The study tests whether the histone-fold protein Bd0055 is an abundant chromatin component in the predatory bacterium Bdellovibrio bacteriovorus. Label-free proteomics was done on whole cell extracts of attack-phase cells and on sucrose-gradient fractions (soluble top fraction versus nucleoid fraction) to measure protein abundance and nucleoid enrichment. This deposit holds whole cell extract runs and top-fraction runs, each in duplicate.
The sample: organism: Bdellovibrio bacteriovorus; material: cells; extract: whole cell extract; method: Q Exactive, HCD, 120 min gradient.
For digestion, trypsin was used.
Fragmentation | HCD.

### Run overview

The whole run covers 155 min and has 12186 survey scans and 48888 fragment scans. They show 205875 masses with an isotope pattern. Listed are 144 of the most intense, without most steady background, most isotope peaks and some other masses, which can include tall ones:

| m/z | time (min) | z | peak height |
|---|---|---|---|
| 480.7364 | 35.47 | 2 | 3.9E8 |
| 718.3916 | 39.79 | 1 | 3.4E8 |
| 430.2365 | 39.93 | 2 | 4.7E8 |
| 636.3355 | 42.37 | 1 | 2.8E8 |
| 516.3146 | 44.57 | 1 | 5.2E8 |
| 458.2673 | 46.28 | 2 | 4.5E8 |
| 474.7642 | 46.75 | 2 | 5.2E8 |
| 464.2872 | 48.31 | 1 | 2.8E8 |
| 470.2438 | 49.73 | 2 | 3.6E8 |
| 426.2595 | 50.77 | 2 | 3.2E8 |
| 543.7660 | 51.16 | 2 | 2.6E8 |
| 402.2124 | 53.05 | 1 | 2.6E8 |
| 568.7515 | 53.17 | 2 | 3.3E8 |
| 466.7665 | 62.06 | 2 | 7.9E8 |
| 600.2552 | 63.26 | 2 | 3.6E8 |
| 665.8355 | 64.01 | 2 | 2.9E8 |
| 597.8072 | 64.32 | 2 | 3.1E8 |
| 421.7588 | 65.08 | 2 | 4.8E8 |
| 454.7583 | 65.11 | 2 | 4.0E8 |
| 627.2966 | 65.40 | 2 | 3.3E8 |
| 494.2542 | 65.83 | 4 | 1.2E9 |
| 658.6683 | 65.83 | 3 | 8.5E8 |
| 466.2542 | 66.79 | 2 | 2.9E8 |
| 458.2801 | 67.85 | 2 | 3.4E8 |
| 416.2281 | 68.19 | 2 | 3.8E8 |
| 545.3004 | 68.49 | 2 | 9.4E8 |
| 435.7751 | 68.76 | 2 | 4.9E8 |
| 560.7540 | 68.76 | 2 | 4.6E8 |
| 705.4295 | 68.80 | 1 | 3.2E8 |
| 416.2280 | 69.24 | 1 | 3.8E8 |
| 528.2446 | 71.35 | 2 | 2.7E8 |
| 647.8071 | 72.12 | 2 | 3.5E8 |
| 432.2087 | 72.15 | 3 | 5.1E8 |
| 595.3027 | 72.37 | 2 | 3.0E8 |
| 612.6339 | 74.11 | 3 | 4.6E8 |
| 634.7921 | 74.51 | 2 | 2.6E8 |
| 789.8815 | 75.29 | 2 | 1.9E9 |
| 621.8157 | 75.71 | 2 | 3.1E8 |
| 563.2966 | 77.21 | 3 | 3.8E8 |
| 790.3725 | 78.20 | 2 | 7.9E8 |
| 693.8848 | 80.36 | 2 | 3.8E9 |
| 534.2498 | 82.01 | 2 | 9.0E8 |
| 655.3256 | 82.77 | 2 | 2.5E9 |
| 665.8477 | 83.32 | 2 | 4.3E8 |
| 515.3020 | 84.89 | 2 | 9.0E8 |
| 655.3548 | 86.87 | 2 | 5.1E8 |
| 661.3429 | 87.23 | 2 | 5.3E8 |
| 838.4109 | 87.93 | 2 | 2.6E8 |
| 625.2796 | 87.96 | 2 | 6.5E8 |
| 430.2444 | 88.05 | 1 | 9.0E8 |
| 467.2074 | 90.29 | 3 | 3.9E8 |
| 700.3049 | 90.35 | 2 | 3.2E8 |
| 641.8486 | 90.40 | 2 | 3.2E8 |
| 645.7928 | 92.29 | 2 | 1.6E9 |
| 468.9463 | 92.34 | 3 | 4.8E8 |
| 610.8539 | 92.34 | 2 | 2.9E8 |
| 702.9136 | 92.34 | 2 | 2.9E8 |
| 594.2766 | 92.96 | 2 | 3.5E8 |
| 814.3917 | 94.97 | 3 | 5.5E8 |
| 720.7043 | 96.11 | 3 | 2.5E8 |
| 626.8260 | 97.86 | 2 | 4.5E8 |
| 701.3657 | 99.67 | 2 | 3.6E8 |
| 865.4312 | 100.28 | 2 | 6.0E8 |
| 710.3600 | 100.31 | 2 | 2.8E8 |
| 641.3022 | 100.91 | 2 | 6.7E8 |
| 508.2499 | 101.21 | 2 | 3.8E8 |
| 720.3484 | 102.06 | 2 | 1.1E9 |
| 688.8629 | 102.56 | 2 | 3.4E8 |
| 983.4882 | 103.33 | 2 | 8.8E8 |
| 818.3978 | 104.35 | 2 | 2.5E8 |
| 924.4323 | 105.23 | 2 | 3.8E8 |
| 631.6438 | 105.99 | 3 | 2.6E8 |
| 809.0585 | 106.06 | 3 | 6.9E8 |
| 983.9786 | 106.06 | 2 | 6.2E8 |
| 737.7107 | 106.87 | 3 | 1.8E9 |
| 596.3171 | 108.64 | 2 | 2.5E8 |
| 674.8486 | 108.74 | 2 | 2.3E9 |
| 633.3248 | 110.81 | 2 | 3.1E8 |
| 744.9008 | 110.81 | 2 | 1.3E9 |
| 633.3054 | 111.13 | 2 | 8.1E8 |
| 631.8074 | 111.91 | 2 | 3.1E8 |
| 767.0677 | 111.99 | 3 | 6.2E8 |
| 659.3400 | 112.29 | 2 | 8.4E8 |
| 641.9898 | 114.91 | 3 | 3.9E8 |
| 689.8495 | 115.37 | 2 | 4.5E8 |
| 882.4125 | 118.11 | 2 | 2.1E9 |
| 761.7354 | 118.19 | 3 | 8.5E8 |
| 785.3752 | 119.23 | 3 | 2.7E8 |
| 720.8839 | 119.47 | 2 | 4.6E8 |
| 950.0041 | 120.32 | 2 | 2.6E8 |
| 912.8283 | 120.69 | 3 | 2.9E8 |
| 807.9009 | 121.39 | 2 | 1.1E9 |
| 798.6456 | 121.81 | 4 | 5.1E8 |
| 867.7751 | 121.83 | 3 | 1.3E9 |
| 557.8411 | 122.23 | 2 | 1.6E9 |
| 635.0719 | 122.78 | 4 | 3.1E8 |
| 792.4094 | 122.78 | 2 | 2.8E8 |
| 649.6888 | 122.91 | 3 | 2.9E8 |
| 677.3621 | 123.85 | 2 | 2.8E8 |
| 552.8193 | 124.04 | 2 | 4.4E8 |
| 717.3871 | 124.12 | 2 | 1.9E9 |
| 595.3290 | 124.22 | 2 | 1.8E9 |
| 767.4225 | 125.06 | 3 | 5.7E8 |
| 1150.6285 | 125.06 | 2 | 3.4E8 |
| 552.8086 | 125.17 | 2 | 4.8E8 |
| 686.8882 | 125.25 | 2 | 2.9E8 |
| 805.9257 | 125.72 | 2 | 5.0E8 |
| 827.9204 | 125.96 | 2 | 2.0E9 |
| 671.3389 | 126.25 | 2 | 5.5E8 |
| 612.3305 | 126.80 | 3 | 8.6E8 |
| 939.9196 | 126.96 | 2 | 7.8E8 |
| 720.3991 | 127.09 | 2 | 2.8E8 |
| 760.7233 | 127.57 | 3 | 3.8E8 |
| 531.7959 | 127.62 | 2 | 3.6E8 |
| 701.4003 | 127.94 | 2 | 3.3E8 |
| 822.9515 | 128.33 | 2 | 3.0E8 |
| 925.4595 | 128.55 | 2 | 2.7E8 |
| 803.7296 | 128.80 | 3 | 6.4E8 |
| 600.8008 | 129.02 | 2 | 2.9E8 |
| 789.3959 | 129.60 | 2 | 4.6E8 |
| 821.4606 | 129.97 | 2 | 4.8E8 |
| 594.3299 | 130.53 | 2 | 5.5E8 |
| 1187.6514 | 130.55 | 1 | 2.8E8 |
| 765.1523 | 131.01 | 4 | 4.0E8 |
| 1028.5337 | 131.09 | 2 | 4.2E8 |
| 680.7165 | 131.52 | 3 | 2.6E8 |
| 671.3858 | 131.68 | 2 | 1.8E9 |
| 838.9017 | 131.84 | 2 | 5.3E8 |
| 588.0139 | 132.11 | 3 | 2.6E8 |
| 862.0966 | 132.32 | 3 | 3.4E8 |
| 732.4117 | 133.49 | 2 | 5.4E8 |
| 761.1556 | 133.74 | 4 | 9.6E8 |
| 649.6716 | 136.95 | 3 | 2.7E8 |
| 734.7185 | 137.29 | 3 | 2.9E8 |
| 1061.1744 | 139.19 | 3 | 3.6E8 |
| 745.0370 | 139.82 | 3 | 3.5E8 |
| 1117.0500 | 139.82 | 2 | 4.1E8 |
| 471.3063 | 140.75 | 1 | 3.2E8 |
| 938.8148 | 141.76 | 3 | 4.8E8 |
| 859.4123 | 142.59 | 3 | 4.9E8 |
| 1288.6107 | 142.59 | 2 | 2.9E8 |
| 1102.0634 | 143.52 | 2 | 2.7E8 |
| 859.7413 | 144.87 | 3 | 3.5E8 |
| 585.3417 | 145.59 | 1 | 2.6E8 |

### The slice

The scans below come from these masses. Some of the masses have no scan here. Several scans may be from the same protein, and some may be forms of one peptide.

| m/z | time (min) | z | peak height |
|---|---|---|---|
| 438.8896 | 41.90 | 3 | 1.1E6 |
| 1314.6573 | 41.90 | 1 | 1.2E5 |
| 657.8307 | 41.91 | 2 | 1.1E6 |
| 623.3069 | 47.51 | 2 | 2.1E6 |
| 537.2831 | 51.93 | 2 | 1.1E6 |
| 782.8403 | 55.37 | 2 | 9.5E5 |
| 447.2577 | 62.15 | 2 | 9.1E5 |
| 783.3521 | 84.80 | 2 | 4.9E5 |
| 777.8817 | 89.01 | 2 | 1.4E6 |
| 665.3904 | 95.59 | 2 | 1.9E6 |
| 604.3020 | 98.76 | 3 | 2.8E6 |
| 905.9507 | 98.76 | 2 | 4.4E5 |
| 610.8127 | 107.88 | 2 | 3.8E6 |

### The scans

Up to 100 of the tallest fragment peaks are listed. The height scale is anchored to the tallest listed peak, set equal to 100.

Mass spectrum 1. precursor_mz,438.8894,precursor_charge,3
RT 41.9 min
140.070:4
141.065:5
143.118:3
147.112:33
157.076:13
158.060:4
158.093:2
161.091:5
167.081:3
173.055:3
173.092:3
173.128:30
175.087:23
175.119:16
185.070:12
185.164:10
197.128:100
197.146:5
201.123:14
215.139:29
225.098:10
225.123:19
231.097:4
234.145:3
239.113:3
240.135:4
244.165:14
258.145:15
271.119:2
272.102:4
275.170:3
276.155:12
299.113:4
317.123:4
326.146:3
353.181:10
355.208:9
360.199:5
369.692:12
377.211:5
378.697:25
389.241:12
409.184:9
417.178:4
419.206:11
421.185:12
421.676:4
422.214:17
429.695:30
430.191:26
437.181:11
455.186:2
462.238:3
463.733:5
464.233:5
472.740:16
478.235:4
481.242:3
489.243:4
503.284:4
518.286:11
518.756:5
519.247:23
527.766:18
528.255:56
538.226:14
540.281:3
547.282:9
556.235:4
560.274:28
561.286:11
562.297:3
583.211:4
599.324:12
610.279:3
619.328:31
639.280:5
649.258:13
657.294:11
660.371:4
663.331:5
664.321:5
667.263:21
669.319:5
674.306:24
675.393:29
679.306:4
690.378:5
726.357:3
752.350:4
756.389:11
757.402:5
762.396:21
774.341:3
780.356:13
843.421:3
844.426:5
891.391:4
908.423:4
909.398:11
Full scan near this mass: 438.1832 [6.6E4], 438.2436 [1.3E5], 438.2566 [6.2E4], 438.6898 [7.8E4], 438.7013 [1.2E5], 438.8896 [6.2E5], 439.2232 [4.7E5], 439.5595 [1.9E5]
Sequences that fit:
* ELQTSHTELEK | 99%
From: Large Ala/Glu-rich protein (Bd1169, Q6MNR9)
Ions assigned:
147.112 → y1
276.155 → y2
389.241 → y3
518.286 → y4
619.328 → y5
756.389 → y6
378.697 → y6^2
843.421 → y7
422.214 → y7^2
472.740 → y8^2
258.145 → y2-H2O
369.692 → y6-H2O^2
463.733 → y8-H2O^2
464.233 → y8-NH3^2
527.766 → y9-H2O^2
528.255 → y9-NH3^2
225.123 → b2-H2O
353.181 → b3-H2O
679.306 → b6-NH3
780.356 → b7-NH3
908.423 → b8-H2O
909.398 → b8-NH3
215.139 → a2
326.146 → int TSH
455.186 → int SHTE
481.242 → int HTEL

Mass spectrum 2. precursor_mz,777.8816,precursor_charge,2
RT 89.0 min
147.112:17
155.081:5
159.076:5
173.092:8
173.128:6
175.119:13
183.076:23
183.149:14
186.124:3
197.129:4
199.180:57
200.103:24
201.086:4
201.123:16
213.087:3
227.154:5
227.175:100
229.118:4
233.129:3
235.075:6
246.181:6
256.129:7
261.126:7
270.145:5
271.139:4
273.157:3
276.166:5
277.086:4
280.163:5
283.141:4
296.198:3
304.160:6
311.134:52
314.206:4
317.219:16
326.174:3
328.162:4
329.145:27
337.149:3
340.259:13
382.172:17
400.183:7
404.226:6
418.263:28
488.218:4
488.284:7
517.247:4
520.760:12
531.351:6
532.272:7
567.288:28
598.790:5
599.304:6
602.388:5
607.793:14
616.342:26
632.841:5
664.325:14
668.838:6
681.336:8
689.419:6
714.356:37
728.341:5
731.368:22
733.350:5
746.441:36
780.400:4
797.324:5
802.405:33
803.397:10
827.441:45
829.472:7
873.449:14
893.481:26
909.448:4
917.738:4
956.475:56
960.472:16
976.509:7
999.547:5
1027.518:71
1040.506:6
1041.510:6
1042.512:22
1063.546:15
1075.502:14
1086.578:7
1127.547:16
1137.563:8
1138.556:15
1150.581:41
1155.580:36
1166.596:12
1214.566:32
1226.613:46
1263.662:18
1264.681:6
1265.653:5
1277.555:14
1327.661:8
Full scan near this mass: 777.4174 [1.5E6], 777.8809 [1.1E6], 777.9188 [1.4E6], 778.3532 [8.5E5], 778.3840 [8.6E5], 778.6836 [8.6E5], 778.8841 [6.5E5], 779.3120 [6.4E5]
Sequences that fit:
* EAQAQAELFYQTR | 99%
From: Large Ala/Glu-rich protein (Bd1169, Q6MNR9)
Ions assigned:
175.119 → y1
276.166 → y2
404.226 → y3
567.288 → y4
714.356 → y5
827.441 → y6
956.475 → y7
1027.518 → y8
1155.580 → y9
1226.613 → y10
201.086 → b2
329.145 → b3
400.183 → b4
1137.563 → y9-H2O
1138.556 → y9-NH3
668.838 → y11-H2O^2
183.076 → b2-H2O
311.134 → b3-H2O
382.172 → b4-H2O
173.092 → a2
271.139 → int AQA
328.162 → int QAQ

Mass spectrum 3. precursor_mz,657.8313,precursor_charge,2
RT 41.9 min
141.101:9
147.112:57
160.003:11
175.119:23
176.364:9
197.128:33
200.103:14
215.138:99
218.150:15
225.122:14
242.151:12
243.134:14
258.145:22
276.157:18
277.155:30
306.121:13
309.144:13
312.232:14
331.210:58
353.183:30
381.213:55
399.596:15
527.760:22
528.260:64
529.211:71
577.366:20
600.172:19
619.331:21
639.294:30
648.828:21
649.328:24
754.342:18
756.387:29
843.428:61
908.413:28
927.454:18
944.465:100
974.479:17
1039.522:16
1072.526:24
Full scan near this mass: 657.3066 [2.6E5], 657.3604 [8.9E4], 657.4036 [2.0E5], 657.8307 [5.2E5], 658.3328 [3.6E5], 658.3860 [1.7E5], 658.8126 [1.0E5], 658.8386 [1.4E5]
Same neutral mass as scan 1, at another charge and at about the same time. The peaks in common include that scan's y1, y2, y5, y6 and y7.
Sequences that fit:
* ELQTSHTELEK | 99%
From: Large Ala/Glu-rich protein (Bd1169, Q6MNR9)
Ions assigned:
147.112 → y1
276.157 → y2
619.331 → y5
756.387 → y6
843.428 → y7
944.465 → y8
1072.526 → y9
243.134 → b2
258.145 → y2-H2O
927.454 → y8-NH3
527.760 → y9-H2O^2
528.260 → y9-NH3^2
225.122 → b2-H2O
353.183 → b3-H2O
908.413 → b8-H2O
215.138 → a2
648.828 → precursor-H2O^2
649.328 → precursor-NH3^2
242.151 → int LQ

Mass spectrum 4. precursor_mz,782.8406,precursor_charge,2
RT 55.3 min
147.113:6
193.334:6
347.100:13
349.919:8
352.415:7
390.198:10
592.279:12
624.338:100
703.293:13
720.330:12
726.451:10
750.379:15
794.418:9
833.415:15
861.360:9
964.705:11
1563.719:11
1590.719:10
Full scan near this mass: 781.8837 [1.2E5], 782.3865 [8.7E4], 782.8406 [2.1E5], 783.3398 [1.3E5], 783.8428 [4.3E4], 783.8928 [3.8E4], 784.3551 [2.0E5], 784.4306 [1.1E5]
Sequences that fit:
* ADC(cam)EQQIQMANEK | 99%
From: Large Ala/Glu-rich protein (Bd1169, Q6MNR9)
Ions assigned:
147.113 → y1
390.198 → y3
592.279 → y5
720.330 → y6
833.415 → y7
347.100 → b3

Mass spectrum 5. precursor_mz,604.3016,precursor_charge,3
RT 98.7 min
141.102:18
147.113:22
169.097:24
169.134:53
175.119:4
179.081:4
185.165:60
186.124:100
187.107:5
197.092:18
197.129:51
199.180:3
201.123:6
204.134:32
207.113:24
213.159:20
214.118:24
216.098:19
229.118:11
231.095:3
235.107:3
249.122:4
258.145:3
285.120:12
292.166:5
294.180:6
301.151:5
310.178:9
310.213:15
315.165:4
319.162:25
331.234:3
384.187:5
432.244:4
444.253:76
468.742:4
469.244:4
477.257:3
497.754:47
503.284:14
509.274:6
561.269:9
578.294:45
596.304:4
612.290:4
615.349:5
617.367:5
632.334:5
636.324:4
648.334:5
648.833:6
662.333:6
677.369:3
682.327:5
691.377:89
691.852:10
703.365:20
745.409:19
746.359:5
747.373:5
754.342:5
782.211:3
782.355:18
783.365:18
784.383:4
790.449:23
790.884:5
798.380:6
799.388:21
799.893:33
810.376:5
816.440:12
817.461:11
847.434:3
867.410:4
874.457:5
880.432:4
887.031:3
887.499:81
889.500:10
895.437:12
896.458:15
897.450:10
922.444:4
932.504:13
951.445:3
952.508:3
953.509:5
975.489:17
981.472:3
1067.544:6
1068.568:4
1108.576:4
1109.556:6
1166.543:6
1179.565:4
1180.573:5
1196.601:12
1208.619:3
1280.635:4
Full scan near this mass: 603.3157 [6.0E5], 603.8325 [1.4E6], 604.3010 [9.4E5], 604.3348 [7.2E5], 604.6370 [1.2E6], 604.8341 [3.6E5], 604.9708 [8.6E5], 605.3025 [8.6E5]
Sequences that fit:
* NVSQSVENHIAEAIDGK | 99%
From: Large Ala/Glu-rich protein (Bd1169, Q6MNR9)
Ions assigned:
147.113 → y1
204.134 → y2
319.162 → y3
432.244 → y4
503.284 → y5
632.334 → y6
703.365 → y7
816.440 → y8
953.509 → y9
477.257 → y9^2
1067.544 → y10
1196.601 → y11
648.334 → y12^2
691.852 → y13^2
799.388 → y15^2
214.118 → b2
301.151 → b3
1179.565 → b11
187.107 → y2-NH3
468.742 → y9-NH3^2
747.373 → y14-NH3^2
790.884 → y15-NH3^2
197.092 → b2-NH3
186.124 → a2
315.165 → int VSQ
469.244 → y9-NH3^2+i
648.833 → y12^2+i
799.893 → y15^2+i
1180.573 → b11+i

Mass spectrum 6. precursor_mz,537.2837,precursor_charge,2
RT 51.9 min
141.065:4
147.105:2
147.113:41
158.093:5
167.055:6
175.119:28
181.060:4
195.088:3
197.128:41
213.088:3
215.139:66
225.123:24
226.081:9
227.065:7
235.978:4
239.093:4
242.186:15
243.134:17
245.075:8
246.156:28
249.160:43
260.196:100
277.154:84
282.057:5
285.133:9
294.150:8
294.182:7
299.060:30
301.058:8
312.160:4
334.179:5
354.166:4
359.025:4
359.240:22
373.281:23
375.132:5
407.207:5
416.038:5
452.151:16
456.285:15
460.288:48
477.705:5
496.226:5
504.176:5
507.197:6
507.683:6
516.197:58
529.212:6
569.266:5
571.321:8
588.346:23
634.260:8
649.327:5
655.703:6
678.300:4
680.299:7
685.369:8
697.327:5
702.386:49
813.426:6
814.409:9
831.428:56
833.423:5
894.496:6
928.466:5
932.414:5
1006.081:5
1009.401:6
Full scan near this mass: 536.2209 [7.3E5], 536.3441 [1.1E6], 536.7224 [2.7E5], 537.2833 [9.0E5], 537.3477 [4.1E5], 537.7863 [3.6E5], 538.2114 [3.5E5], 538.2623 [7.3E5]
Sequences that fit:
* ELENQTLAR | 99%
From: Large Ala/Glu-rich protein (Bd1169, Q6MNR9)
Ions assigned:
175.119 → y1
246.156 → y2
359.240 → y3
460.288 → y4
588.346 → y5
702.386 → y6
831.428 → y7
243.134 → b2
158.093 → y1-NH3
571.321 → y5-NH3
813.426 → y7-H2O
814.409 → y7-NH3
225.123 → b2-H2O
354.166 → b3-H2O
215.139 → a2

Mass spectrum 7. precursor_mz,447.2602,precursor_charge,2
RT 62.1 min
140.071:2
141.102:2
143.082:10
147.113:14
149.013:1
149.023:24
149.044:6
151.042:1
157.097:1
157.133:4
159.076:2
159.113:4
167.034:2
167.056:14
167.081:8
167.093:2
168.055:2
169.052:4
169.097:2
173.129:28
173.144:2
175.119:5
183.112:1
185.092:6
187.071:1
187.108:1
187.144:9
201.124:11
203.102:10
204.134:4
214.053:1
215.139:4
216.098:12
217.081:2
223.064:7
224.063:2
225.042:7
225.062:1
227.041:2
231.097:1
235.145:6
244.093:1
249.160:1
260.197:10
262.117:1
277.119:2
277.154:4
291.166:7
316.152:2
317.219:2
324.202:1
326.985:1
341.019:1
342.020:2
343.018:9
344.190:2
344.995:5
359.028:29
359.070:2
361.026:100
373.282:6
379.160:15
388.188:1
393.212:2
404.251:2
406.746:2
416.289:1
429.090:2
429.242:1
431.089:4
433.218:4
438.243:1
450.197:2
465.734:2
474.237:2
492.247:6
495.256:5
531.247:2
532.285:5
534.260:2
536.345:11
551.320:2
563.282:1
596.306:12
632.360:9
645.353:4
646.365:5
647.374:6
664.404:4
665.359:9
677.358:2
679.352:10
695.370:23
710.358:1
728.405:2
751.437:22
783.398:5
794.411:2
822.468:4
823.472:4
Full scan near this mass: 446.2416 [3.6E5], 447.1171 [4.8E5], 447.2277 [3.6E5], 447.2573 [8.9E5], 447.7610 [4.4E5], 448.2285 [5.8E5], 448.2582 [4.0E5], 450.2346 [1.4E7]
Sequences that fit:
* AASQYLLK | 90%
From: Large Ala/Glu-rich protein (Bd1169, Q6MNR9)
Ions assigned:
147.113 → y1
260.197 → y2
373.282 → y3
536.345 → y4
664.404 → y5
751.437 → y6
822.468 → y7
143.082 → b2
647.374 → y5-NH3
823.472 → y7+i
Likely also present: TENFLSGK [z=2] - y2 204.134, b2 231.097, y3 291.166, y4 404.251, y5 551.320, y6 665.359

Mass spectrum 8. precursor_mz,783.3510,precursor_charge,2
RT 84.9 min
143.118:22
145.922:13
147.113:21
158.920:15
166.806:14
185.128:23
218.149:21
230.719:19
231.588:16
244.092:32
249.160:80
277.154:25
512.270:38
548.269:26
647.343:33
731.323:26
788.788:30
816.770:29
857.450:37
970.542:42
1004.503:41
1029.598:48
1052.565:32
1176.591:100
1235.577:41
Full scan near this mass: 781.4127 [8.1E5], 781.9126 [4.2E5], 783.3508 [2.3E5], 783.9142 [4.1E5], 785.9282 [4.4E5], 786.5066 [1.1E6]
Sequences that fit:
* DQSPMQTMVSNEAK | 90%
From: Large Ala/Glu-rich protein (Bd1169, Q6MNR9)
Ions assigned:
147.113 → y1
218.149 → y2
548.269 → y5
647.343 → y6
1235.577 → y11
244.092 → b2

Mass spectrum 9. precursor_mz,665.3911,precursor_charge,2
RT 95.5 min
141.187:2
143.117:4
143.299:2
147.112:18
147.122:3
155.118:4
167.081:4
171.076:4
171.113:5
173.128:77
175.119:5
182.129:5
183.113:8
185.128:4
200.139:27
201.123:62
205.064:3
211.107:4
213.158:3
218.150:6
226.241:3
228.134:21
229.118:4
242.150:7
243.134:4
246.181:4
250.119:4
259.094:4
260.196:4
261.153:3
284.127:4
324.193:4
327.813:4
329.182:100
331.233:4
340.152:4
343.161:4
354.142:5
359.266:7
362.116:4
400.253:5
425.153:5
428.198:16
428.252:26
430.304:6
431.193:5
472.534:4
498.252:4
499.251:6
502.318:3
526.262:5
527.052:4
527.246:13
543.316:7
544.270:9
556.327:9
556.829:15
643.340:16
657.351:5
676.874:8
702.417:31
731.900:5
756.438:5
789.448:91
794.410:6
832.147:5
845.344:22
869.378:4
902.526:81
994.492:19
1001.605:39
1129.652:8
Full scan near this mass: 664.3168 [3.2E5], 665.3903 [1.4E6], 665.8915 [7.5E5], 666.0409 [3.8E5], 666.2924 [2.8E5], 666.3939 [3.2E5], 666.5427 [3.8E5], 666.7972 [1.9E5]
Sequences that fit:
* SIQVISSANALVK | 99%
From: Large Ala/Glu-rich protein (Bd1169, Q6MNR9)
Ions assigned:
147.112 → y1
246.181 → y2
359.266 → y3
430.304 → y4
702.417 → y7
789.448 → y8
902.526 → y9
1001.605 → y10
1129.652 → y11
201.123 → b2
329.182 → b3
428.252 → b4
556.327 → y11-H2O^2
556.829 → y11-NH3^2
183.113 → b2-H2O
173.128 → a2
400.253 → a4
185.128 → int AL
200.139 → int QV-CO
213.158 → int VI
228.134 → int QV
242.150 → int IQ

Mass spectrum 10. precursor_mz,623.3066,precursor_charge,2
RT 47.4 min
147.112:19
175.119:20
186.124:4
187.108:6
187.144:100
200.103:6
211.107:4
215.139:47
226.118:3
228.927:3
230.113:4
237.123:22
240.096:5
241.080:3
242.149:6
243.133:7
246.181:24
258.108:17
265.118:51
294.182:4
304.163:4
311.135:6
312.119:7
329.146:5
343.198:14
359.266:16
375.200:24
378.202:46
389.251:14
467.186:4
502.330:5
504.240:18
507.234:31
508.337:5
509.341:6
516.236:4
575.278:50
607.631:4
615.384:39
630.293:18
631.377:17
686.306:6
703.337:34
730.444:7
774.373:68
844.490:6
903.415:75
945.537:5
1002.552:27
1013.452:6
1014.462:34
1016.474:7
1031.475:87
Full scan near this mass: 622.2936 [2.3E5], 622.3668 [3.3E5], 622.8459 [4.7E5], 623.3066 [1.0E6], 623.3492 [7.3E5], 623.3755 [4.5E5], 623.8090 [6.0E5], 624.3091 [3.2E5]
Sequences that fit:
* TLQEAQAEAER | 99%
From: Large Ala/Glu-rich protein (Bd1169, Q6MNR9)
Ions assigned:
175.119 → y1
304.163 → y2
375.200 → y3
504.240 → y4
575.278 → y5
703.337 → y6
774.373 → y7
903.415 → y8
1031.475 → y9
516.236 → y9^2
215.139 → b2
343.198 → b3
686.306 → y6-NH3
507.234 → y9-H2O^2
187.144 → a2
200.103 → int AQ
230.113 → int QE-CO
240.096 → int QE-H2O
242.149 → int LQ
258.108 → int QE
311.135 → int QEA-H2O
329.146 → int QEA

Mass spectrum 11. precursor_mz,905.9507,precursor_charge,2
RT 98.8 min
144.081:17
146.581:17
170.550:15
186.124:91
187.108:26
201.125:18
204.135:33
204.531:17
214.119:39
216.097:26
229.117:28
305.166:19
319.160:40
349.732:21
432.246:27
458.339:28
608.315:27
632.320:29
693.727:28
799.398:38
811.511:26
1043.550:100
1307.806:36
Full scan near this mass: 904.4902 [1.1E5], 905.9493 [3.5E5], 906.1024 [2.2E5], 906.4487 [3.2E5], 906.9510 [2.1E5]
The same neutral mass as scan 5, in a different charge state and at about the same time. Recurring here: that scan's b2, y2, y3, y4, y6 and y15^2.
Sequences that fit:
* NVSQSVENHIAEAIDGK | 90%
From: Large Ala/Glu-rich protein (Bd1169, Q6MNR9)
Ions assigned:
204.135 → y2
319.160 → y3
432.246 → y4
632.320 → y6
799.398 → y15^2
214.119 → b2
187.108 → y2-NH3
186.124 → a2
201.125 → int VE-CO
216.097 → int SQ
229.117 → int VE

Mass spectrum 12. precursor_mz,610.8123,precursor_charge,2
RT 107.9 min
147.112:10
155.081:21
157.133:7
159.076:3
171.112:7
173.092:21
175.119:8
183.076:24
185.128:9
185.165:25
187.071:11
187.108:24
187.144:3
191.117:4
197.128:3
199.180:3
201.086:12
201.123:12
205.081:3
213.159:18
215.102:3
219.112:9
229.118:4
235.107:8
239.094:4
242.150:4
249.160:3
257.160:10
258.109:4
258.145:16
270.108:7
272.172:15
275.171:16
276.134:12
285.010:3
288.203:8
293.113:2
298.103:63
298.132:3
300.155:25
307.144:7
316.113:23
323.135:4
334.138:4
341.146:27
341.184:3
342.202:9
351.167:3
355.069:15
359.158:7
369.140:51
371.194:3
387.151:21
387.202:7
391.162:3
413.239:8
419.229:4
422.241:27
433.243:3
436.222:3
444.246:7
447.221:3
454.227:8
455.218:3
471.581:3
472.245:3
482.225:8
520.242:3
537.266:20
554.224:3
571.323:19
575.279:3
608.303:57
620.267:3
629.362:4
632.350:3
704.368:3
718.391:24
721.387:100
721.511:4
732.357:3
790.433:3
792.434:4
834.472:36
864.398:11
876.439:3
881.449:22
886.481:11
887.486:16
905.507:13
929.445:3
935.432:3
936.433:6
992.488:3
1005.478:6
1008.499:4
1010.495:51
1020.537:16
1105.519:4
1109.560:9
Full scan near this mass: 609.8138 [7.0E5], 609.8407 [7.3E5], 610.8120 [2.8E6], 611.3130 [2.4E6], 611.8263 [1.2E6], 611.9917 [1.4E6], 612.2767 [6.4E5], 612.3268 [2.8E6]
Sequences that fit:
* EADAILADFQK | 99%
From: Large Ala/Glu-rich protein (Bd1169, Q6MNR9)
Ions assigned:
147.112 → y1
275.171 → y2
422.241 → y3
537.266 → y4
608.303 → y5
721.387 → y6
834.472 → y7
905.507 → y8
1020.537 → y9
201.086 → b2
316.113 → b3
387.151 → b4
257.160 → y2-H2O
258.145 → y2-NH3
520.242 → y4-NH3
704.368 → y6-NH3
183.076 → b2-H2O
298.103 → b3-H2O
369.140 → b4-H2O
482.225 → b5-H2O
173.092 → a2
359.158 → a4
157.133 → int AI-CO
159.076 → int AD-CO
185.128 → int AI
187.071 → int AD
258.109 → int ADA
276.134 → int FQ
300.155 → int DAI
334.138 → int ADF
371.194 → int ADAI
391.162 → int DFQ
413.239 → int DAIL
447.221 → int LADF

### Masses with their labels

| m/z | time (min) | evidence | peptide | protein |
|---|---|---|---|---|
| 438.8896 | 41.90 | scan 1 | ELQTSHTELEK | Large Ala/Glu-rich protein (Q6MNR9) |
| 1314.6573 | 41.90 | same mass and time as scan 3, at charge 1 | ELQTSHTELEK | Large Ala/Glu-rich protein (Q6MNR9) |
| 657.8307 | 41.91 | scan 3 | ELQTSHTELEK | Large Ala/Glu-rich protein (Q6MNR9) |
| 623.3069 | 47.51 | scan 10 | TLQEAQAEAER | Large Ala/Glu-rich protein (Q6MNR9) |
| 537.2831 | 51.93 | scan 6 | ELENQTLAR | Large Ala/Glu-rich protein (Q6MNR9) |
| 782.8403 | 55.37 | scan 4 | ADC(cam)EQQIQMANEK | Large Ala/Glu-rich protein (Q6MNR9) |
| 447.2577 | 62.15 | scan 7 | AASQYLLK | Large Ala/Glu-rich protein (Q6MNR9) |
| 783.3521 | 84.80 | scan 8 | DQSPMQTMVSNEAK | Large Ala/Glu-rich protein (Q6MNR9) |
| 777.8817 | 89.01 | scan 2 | EAQAQAELFYQTR | Large Ala/Glu-rich protein (Q6MNR9) |
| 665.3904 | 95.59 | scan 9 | SIQVISSANALVK | Large Ala/Glu-rich protein (Q6MNR9) |
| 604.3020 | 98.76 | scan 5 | NVSQSVENHIAEAIDGK | Large Ala/Glu-rich protein (Q6MNR9) |
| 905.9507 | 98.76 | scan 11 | NVSQSVENHIAEAIDGK | Large Ala/Glu-rich protein (Q6MNR9) |
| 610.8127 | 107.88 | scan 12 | EADAILADFQK | Large Ala/Glu-rich protein (Q6MNR9) |

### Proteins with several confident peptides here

- Scans 1, 2, 3, 4, 5, 6, 7, 8, 9, 10, 11 and 12: 10 peptides of Large Ala/Glu-rich protein (Bd1169, Q6MNR9). These scans cover residues 181-193, 200-210, 318-328, 375-387, 446-456, 571-587, 639-652, 701-708, 717-729 and 752-760 of its 794 residues.